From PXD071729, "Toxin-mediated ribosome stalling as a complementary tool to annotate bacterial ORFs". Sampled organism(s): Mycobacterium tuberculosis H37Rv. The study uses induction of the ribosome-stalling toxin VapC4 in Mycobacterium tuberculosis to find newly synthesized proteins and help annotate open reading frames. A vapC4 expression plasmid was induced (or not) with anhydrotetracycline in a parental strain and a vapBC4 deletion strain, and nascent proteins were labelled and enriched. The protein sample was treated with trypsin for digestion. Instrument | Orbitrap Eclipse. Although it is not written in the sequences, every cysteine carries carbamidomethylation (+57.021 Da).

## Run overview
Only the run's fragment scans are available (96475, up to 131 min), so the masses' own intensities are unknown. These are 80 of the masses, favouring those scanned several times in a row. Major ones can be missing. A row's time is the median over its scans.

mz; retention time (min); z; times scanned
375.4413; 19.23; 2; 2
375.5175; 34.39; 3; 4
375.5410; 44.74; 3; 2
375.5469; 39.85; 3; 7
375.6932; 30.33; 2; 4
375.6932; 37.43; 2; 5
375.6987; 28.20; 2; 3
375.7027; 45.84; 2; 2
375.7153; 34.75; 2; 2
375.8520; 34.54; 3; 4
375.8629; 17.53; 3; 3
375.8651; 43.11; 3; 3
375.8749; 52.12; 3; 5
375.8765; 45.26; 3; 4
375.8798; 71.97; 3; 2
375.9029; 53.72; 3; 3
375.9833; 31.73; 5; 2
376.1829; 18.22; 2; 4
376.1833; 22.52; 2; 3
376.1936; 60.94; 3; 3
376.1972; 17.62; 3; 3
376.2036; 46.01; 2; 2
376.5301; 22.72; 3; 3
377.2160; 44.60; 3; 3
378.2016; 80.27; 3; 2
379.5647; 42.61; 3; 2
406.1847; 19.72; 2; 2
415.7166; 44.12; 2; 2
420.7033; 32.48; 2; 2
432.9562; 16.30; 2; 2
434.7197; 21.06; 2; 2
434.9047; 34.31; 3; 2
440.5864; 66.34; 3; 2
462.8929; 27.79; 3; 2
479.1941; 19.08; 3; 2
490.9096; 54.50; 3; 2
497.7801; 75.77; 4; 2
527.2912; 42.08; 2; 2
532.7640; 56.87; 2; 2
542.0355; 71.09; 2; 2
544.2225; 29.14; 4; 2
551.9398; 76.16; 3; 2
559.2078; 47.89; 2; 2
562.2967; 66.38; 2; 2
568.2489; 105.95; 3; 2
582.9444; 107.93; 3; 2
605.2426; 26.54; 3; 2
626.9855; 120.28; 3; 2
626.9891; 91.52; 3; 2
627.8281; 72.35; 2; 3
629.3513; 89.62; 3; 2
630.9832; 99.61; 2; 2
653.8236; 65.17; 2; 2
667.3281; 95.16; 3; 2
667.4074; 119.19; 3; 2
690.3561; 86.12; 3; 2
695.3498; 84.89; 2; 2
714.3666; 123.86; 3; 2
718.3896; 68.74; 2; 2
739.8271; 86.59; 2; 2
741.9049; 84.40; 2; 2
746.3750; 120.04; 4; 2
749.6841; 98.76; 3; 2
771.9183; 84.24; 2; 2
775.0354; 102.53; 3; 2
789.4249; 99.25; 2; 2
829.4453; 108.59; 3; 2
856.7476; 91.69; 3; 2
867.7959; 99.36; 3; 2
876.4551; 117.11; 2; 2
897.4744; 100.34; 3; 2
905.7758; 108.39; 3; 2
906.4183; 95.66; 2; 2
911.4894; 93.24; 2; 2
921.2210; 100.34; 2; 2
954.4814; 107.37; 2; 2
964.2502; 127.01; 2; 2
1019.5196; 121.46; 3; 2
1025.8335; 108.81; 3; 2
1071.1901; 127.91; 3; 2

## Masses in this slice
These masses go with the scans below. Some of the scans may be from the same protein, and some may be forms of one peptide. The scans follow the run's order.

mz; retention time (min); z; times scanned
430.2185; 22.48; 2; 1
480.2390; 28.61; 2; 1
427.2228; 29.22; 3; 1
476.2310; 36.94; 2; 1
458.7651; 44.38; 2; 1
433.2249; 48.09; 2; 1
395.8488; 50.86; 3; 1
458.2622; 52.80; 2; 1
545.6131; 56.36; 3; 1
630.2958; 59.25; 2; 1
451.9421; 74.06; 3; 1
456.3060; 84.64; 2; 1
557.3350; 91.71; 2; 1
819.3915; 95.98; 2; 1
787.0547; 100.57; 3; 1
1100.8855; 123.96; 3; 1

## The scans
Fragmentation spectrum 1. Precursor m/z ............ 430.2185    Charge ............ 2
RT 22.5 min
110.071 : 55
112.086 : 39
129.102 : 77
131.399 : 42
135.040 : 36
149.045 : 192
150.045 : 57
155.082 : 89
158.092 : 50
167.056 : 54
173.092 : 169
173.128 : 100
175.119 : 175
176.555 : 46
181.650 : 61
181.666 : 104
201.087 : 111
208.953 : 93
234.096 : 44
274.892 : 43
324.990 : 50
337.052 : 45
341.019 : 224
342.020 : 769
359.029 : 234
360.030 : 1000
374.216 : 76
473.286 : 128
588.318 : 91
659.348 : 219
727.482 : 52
Identified fragments: y1+ +R at 175.119, y4+ +AAG at 374.216, y5+ +V at 473.286, y7+ +AD at 659.348, b2+ +AE at 201.087, y1-NH3+ at 158.092, a2+ at 173.092, R-NH3 immonium at 112.086
Suggested sequence: AEADVAAGR
Match confidence: confident
Protein: Possible alanine rich dehydrogenase (Rv2997, I6YAU3)

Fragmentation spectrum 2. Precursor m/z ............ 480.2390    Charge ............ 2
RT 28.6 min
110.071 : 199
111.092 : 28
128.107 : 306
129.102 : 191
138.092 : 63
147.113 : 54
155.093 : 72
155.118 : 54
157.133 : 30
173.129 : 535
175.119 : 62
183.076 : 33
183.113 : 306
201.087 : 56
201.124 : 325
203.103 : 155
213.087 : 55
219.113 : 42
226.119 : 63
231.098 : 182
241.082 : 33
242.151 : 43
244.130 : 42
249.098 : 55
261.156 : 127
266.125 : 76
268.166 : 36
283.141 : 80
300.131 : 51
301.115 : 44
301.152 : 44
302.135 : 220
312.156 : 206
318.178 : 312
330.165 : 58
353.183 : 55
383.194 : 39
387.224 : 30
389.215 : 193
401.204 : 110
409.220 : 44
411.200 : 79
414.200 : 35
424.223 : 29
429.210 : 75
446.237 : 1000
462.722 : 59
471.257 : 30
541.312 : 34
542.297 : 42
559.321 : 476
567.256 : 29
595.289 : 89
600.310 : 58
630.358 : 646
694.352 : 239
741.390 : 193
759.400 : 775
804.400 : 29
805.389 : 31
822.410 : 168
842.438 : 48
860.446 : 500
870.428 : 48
Identified fragments: y1+ +R at 175.119, y3+ +SF at 409.220, y5+ +GE at 595.289, y6+ +V at 694.352, y7+ +Q at 822.410, b2+ +HQ at 266.125, y7-H2O+ at 804.400, y7-NH3+ at 805.389, b2-NH3+ at 249.098, H immonium at 110.071
Suggested sequence: HQVGESFR
Match confidence: probable
Protein: Conserved protein (Rv0801, O06633)
Probable second peptide in the scan: VTEAIGAGNK (2+), giving y1+ at 147.113, b2+ at 201.124, y2+ at 261.156, y3+ at 318.178, b3+ at 330.165, y4+ at 389.215, b4+ at 401.204, y5+ at 446.237, y6+ at 559.321, y7+ at 630.358, y8+ at 759.400, y9+ at 860.446

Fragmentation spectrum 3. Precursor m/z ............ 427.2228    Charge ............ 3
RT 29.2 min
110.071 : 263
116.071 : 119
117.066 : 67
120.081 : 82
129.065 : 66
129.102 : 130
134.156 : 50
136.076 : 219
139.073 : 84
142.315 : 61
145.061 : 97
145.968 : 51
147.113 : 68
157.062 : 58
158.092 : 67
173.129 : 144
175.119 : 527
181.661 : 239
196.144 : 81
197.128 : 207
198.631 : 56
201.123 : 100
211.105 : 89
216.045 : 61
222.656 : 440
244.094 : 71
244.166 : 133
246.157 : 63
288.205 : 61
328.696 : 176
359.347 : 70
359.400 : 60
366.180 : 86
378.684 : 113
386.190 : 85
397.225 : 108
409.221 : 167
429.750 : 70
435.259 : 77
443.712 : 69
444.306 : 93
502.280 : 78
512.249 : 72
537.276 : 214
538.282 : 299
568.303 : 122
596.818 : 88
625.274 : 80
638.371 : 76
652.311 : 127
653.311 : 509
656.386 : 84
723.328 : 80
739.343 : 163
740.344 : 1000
Identified fragments: y1+ +R at 175.119, y3+ +LR at 444.306, y3++ at 222.656, y5+ +PD at 656.386, y5++ at 328.696, y6++ +H at 397.225, y9++ +NEV at 568.303, y10++ +G at 596.818, b2+ +SG at 145.061, y1-NH3+ at 158.092, y5-H2O+ at 638.371, y8-H2O++ at 502.280, a2+ at 117.066, int. EVH at 366.180, H immonium at 110.071
Suggested sequence: SGNEVHPDLRR
Match confidence: confident
Protein: Possible esterase LipW (lipW, P96399)

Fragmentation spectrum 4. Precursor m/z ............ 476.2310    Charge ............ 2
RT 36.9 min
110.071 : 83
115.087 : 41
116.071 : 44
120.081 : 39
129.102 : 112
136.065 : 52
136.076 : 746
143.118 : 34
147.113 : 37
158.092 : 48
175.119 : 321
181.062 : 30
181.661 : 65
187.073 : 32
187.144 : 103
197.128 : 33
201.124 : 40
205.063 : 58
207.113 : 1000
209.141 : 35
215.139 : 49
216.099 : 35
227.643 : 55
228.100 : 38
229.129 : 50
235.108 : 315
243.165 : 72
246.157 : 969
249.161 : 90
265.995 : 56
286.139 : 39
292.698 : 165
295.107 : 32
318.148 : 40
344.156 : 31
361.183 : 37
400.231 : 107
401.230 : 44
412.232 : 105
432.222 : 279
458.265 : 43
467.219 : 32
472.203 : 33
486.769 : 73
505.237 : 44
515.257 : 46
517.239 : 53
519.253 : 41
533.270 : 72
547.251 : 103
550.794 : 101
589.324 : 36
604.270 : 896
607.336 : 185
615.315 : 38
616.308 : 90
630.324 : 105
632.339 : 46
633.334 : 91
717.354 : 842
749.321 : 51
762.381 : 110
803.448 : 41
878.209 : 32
Identified fragments: y1+ +R at 175.119, y2+ +A at 246.157, y3+ +D at 361.183, y4+ +A at 432.222, y5+ +D at 547.251, y6+ +G at 604.270, y7+ +L at 717.354, b2+ +AY at 235.108, y1-NH3+ at 158.092, y2-NH3+ at 229.129, y3-NH3+ at 344.156, a2+ at 207.113, int. DA at 187.073, int. LGD at 286.139, Y immonium at 136.076
Suggested sequence: AYLGDADAR
Match confidence: confident
Protein: Possible esterase LipW (lipW, P96399)

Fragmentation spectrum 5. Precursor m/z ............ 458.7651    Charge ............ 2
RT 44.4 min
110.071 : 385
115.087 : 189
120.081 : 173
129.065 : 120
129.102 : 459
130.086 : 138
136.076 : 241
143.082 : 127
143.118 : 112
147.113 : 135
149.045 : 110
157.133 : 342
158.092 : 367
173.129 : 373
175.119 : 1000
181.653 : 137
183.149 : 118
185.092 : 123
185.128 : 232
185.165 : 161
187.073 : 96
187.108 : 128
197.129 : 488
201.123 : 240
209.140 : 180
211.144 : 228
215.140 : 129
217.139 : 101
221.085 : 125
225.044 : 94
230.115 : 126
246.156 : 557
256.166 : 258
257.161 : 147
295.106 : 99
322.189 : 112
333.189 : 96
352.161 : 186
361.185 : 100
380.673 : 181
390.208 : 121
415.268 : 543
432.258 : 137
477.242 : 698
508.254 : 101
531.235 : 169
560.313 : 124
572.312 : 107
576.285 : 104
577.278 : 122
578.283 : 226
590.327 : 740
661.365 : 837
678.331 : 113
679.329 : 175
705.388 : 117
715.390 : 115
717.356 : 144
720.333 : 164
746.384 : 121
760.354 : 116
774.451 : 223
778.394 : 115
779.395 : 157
Identified fragments: y3+ +NRT at 390.208, y4+ +S at 477.242, y5+ +L at 590.327, y6+ +A at 661.365, y7+ +L at 774.451, b2+ +AA at 143.082, b3+ +L at 256.166, y5-H2O+ at 572.312, a2+ at 115.087
Suggested sequence: AALALSNRT
Match confidence: confident
Protein: Possible esterase LipW (lipW, P96399)

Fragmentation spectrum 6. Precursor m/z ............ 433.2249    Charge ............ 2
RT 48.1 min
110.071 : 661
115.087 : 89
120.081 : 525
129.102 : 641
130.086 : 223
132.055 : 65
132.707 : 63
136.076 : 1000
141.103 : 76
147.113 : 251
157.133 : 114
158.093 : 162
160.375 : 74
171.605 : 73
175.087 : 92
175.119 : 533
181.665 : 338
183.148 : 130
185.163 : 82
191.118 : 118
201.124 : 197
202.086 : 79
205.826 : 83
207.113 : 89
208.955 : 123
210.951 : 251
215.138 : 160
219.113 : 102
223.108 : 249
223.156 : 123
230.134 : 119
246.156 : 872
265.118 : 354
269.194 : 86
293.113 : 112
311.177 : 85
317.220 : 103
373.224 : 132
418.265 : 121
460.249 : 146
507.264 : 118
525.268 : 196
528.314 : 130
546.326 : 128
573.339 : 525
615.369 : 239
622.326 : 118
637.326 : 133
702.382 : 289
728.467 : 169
Identified fragments: y1+ +R at 175.119, y2+ +A at 246.156, y4+ +VD at 460.249, y5+ +L at 573.339, y6+ +E at 702.382, b2+ +YE at 293.113, y1-NH3+ at 158.093, a2+ at 265.118, Y immonium at 136.076
Suggested sequence: YELVDAR
Match confidence: confident
Protein: Heme chaperone HemW (hemW, P9WP73)

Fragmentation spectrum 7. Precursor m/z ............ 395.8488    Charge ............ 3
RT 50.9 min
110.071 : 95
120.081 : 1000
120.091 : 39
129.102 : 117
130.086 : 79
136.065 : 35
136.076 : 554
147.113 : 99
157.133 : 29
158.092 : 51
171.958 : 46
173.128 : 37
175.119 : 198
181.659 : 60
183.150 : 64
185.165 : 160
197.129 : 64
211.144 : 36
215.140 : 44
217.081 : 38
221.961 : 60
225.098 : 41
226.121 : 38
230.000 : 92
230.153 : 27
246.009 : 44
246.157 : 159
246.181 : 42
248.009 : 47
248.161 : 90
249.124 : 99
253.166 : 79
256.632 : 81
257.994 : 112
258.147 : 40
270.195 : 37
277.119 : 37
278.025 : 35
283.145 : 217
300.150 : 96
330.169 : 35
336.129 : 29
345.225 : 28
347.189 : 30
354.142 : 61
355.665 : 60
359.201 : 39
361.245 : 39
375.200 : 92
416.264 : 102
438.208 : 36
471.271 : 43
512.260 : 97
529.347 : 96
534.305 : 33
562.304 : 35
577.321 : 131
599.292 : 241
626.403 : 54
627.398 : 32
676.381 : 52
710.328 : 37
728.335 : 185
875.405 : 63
Identified fragments: y1+ +R at 175.119, y2+ +A at 246.157, y3+ +E at 375.200, y4+ +H at 512.260, y4++ at 256.632, y5+ +S at 599.292, y5++ at 300.150, y6+ +E at 728.335, y7+ +F at 875.405, y7++ at 438.208, y1-NH3+ at 158.092, y6-H2O+ at 710.328, y6-H2O++ at 355.665, a2+ at 283.145, int. ES at 217.081, int. SH at 225.098, int. FE-CO at 249.124, int. FE at 277.119, int. ESH-H2O at 336.129, int. ESH at 354.142, H immonium at 110.071, F immonium at 120.081, Y immonium at 136.076
Suggested sequence: FYFESHEAR
Match confidence: confident
Protein: Probable nucleoside hydrolase IunH (Purine nucleosidase) (iunH, O50418)
Probable second peptide in the scan: YPLAAVR (2+), giving y3+ at 345.225, y4+ at 416.264, y5+ at 529.347, y6+ at 626.403

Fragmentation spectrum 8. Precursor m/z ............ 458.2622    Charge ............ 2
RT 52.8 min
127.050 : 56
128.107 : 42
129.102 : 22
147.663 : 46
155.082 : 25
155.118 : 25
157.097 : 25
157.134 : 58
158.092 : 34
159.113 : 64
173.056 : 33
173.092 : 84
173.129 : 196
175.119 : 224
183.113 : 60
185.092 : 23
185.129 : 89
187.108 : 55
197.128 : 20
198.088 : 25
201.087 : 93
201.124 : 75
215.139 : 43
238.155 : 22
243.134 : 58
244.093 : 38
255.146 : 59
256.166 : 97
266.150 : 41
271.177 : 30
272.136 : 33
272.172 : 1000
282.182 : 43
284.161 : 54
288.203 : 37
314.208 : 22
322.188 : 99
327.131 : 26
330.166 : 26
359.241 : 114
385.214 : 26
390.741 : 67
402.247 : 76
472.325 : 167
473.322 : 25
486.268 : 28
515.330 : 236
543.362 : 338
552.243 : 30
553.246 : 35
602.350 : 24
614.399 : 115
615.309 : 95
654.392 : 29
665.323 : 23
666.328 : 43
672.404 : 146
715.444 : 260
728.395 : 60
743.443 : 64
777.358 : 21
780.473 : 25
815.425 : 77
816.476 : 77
Identified fragments: -
Suggested sequence: unidentified

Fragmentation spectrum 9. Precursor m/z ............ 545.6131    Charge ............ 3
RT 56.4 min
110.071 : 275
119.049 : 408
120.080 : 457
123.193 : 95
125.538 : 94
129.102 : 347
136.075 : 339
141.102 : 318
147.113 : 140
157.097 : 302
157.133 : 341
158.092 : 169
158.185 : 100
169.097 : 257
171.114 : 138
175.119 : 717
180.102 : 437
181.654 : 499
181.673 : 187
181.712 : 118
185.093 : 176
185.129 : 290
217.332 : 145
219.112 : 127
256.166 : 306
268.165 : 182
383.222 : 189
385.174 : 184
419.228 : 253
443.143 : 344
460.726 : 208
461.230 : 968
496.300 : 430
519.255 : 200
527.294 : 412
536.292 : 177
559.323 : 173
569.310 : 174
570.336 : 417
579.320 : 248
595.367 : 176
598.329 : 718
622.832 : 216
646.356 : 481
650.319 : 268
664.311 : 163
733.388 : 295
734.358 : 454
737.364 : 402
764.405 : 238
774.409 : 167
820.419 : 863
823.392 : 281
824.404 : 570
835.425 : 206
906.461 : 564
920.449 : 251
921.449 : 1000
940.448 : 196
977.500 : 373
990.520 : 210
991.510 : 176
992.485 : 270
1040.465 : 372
Identified fragments: y1+ +R at 175.119, y4+ +LAH at 496.300, y5+ +V at 595.367, y8+ +DDD at 940.448, y9++ +P at 519.255, b5+ at 527.294, b6+ +A at 598.329, b10+ at 1040.465, y1-NH3+ at 158.092, a6+ at 570.336, H immonium at 110.071
Suggested sequence: RGELAAPDDDVLAHR
Match confidence: confident
Protein: Heme chaperone HemW (hemW, P9WP73)
Probable second peptide in the scan: VGLSSSALAER (2+), giving b2+ at 157.097, y5+ at 559.323, y6+ at 646.356, y7+ at 733.388, y8+ at 820.419, y10+ at 990.520

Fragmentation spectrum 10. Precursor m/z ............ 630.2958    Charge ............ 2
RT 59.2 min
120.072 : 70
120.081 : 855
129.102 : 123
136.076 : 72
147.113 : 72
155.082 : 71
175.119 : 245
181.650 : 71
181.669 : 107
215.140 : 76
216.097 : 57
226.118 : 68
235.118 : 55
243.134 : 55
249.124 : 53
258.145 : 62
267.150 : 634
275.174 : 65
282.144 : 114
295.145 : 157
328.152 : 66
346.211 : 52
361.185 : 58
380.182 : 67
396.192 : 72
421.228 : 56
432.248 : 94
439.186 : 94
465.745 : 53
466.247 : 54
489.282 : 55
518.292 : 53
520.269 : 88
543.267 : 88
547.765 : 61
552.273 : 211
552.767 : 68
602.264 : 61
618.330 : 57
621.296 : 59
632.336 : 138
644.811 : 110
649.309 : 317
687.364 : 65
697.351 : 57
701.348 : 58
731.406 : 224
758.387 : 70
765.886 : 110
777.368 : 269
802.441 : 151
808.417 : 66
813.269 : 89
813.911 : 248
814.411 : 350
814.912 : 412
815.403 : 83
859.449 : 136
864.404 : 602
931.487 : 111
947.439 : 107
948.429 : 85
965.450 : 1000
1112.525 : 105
Identified fragments: y1+ +R at 175.119, y4+ +NSL at 489.282, y5+ +C at 649.309, y6+ +Q at 777.368, y7+ +S at 864.404, y8+ +T at 965.450, y9+ +F at 1112.525, b2+ +FF at 295.145, b3+ +T at 396.192, y6-H2O++ at 380.182, y8-H2O+ at 947.439, y8-NH3+ at 948.429, a2+ at 267.150, p-H2O++ at 621.296, int. SQ at 216.097, int. FT at 249.124, F immonium at 120.081
Suggested sequence: FFTSQCNSLR
Match confidence: confident
Protein: Possible esterase LipW (lipW, P96399)

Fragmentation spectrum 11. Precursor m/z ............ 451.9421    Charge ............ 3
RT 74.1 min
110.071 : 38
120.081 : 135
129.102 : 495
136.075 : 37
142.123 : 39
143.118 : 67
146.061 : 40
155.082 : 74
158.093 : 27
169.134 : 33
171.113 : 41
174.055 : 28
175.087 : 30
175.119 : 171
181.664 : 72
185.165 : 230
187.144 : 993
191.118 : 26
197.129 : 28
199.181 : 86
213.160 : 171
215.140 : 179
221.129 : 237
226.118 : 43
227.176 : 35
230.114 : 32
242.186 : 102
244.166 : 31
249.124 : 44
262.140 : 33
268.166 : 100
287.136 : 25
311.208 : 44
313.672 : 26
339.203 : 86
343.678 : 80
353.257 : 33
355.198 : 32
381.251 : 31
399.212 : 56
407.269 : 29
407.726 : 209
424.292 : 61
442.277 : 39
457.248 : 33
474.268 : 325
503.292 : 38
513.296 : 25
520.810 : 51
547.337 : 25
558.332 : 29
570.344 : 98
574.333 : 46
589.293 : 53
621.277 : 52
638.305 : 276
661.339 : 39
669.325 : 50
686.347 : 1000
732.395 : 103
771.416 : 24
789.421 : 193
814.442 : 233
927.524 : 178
Identified fragments: y1+ +R at 175.119, y4+ +GIE at 474.268, y5+ +D at 589.293, y6+ +P at 686.347, y6++ at 343.678, y7+ +K at 814.442, y7++ at 407.726, y8+ +I at 927.524, y9++ +L at 520.810, y10++ +V at 570.344, b2+ +TL at 215.140, y1-NH3+ at 158.093, y2-NH3+ at 287.136, y6-NH3+ at 669.325, y7-NH3++ at 399.212, b2-H2O+ at 197.129, a2+ at 187.144, int. GI-CO at 143.118, int. GI at 171.113, int. LV-CO at 185.165, int. LI-CO at 199.181, int. LV at 213.160, int. LI at 227.176, int. IK at 242.186
Suggested sequence: TLVLIKPDGIER
Match confidence: confident
Protein: Nucleoside diphosphate kinase (ndkA, P9WJH7)

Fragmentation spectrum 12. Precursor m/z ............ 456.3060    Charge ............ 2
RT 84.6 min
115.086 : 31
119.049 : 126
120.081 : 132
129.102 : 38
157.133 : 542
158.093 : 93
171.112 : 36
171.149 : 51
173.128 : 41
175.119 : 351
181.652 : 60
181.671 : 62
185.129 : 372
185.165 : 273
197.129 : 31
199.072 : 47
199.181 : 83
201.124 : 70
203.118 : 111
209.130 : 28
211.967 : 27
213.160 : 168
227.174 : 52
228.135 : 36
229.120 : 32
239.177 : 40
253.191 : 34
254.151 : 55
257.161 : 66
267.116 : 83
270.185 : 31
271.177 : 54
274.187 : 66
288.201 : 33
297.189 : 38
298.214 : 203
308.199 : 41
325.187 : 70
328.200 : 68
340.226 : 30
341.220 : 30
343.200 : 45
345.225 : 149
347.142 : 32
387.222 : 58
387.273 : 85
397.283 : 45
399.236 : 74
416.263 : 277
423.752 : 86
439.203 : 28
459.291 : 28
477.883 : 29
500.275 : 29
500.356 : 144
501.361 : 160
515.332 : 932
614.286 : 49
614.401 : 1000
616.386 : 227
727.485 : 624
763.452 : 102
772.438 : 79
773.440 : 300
Identified fragments: y1+ +R at 175.119, y2+ +L at 288.201, y3+ +G at 345.225, y4+ +A at 416.263, y5+ +V at 515.332, y6+ +V at 614.401, y7+ +I at 727.485, b2+ +AL at 185.129, b3+ +I at 298.214, b4+ +V at 397.283, y1-NH3+ at 158.093, y2-NH3+ at 271.177, y3-NH3+ at 328.200, y4-NH3+ at 399.236, a2+ at 157.133, int. VA at 171.112, int. IV-CO at 185.165, int. LI-CO at 199.181, int. IV at 213.160, int. LI at 227.174, int. VAG at 228.135, int. VAGL at 341.220
Suggested sequence: ALIVVAGLR
Match confidence: confident
Protein: Possible esterase LipW (lipW, P96399)

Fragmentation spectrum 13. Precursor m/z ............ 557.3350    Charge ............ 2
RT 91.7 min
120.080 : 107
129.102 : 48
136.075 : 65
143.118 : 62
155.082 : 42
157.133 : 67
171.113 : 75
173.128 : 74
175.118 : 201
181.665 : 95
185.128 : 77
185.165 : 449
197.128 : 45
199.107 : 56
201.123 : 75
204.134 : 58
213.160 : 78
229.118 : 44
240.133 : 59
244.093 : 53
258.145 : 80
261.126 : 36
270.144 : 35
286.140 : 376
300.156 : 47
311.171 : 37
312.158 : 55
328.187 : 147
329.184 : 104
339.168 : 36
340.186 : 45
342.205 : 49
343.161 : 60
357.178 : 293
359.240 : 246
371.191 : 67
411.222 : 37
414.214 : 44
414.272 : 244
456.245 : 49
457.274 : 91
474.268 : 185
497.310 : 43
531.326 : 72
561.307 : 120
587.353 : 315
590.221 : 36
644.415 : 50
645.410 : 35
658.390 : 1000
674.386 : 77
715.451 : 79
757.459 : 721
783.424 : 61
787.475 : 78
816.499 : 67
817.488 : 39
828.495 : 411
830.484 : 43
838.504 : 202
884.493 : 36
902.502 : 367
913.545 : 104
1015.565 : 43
Identified fragments: y1+ +R at 175.118, y5+ at 531.326, y6+ +L at 644.415, y7+ +A at 715.451, y8+ +T at 816.499, y9+ +P at 913.545, y9++ at 457.274, b2+ +SL at 201.123, a2+ at 173.128
Suggested sequence: SLPTALGSVLR
Match confidence: probable
Protein: Possible alanine rich dehydrogenase (Rv2997, I6YAU3)
Probable second peptide in the scan: GDLAVAIDALR (2+), giving b3+ at 286.140, b4+ at 357.178, y3+ at 359.240, b5+ at 456.245, y4+ at 474.268, y5+ at 587.353, y6+ at 658.390, y7+ at 757.459, y8+ at 828.495

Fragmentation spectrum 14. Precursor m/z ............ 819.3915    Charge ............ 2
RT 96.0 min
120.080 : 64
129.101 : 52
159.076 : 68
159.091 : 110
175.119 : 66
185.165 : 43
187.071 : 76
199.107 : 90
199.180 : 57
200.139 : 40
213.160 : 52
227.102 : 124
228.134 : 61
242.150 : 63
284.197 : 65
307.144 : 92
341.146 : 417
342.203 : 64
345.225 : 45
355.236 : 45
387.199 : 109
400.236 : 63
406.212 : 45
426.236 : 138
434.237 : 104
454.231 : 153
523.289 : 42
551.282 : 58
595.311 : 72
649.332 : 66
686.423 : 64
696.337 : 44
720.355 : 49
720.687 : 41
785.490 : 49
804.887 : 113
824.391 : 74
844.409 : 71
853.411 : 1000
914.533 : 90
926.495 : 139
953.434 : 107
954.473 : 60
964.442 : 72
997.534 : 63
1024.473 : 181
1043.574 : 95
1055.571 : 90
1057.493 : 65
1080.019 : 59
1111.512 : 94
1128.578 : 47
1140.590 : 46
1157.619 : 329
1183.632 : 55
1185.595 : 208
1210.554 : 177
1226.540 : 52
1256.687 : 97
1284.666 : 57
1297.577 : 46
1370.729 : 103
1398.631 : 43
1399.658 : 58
Identified fragments: y1+ +R at 175.119, y4+ +GTT at 434.237, y6+ +FD at 696.337, y7+ +Q at 824.391, y8+ +E at 953.434, y9+ +A at 1024.473, y10+ +W at 1210.554, b3+ +LAG at 242.150, F immonium at 120.080, W immonium at 159.091
Suggested sequence: LAGWWAEQFDGTTR
Match confidence: confident
Protein: Conserved protein (Rv0801, O06633)
Probable second peptide in the scan: VLAAVGMAPITLDPDR (2+), giving b2+ at 213.160, b3+ at 284.197, b4+ at 355.236, y3+ at 387.199, y8+ at 926.495, y9+ at 997.534, y10+ at 1128.578, y11+ at 1185.595, y12+ at 1284.666

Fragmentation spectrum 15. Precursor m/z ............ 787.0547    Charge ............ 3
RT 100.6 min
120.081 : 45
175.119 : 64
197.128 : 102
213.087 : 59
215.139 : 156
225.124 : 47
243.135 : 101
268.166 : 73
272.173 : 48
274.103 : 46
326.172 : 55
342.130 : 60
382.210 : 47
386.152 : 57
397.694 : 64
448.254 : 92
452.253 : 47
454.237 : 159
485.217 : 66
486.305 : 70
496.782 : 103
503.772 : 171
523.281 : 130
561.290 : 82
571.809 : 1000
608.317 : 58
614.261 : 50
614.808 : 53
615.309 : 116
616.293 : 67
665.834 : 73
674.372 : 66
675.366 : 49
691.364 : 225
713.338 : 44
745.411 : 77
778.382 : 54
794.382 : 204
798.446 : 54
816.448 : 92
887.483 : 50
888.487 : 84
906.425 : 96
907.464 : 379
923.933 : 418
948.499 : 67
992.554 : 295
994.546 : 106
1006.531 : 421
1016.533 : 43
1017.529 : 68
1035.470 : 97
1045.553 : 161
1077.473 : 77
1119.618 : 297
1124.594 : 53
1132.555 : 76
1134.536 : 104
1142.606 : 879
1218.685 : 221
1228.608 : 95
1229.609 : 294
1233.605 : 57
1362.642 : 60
Identified fragments: y1+ +R at 175.119, y8+ at 906.425, y9+ +E at 1035.470, y10+ +V at 1134.536, y11+ +V at 1233.605, y12+ +E at 1362.642, y16++ at 923.933, b2+ +LT at 215.139, b2-H2O+ at 197.128, b3-H2O+ at 268.166, F immonium at 120.081
Suggested sequence: LTAAGVPCQVEVVEGAFHGFDR
Match confidence: probable
Protein: Possible esterase LipW (lipW, P96399)
Probable second peptide in the scan: SHGLNVADLVLVPPGSIPTTTSGK (3+), giving b6+ at 608.317, y7+ at 691.364, b8+ at 794.382, b9+ at 907.464, y10+ at 948.499, b10+ at 1006.531, y11+ at 1045.553, b11+ at 1119.618, y12+ at 1142.606, b12+ at 1218.685

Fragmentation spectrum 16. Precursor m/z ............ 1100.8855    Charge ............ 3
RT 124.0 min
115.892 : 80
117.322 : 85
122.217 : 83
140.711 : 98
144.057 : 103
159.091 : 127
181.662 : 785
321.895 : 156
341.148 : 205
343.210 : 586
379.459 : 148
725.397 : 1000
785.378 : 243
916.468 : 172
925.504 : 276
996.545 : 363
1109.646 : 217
Identified fragments: y3+ +PAR at 343.210, y7+ at 725.397, y9+ +SL at 925.504, y10+ +A at 996.545, y11+ +L at 1109.646, b7+ at 785.378, int. PEN at 341.148, W immonium at 159.091
Suggested sequence: LAPENPYPAALGDCYSALTWLASLPAVDPAR as its M+1 isotope
Match confidence: possible
Protein: Possible esterase LipW (lipW, P96399), if the peptide is right

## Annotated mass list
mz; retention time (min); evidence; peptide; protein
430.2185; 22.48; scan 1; AEADVAAGR; Possible alanine rich dehydrogenase (I6YAU3)
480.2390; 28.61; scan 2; HQVGESFR; Conserved protein (O06633)
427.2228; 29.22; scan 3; SGNEVHPDLRR; lipW
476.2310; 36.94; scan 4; AYLGDADAR; lipW
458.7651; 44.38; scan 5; AALALSNRT; lipW
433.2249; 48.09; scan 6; YELVDAR; hemW
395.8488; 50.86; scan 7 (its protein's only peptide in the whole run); FYFESHEAR; iunH (rests on one peptide)
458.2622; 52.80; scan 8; unlabelled; -
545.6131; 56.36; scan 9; RGELAAPDDDVLAHR; hemW
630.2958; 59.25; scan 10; FFTSQCNSLR; lipW
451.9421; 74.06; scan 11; TLVLIKPDGIER; ndkA
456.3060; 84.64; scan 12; ALIVVAGLR; lipW
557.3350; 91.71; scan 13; SLPTALGSVLR; Possible alanine rich dehydrogenase (I6YAU3)
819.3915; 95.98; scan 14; LAGWWAEQFDGTTR; Conserved protein (O06633)
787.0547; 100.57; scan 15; LTAAGVPCQVEVVEGAFHGFDR; lipW
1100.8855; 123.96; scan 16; LAPENPYPAALGDCYSALTWLASLPAVDPAR as its M+1 isotope (uncertain); lipW, if the peptide is right

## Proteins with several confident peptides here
- Scans 1 and 13: 2 peptides of Possible alanine rich dehydrogenase (Rv2997, I6YAU3). These scans cover residues 140-150 and 316-324 of its 480 residues.
- Scans 2 and 14: 2 peptides of Conserved protein (Rv0801, O06633). These scans cover residues 18-31 and 91-98 of its 115 residues.
- Scans 3, 4, 5, 10, 12 and 15: 6 peptides of Possible esterase LipW (lipW, P96399). These scans cover residues 2-12, 32-40, 207-215, 252-273 and 284-302 of its 302 residues. Scan 16 may belong here too.
- Scans 6 and 9: 2 peptides of Heme chaperone HemW (hemW, P9WP73). These scans cover residues 226-247 of its 390 residues.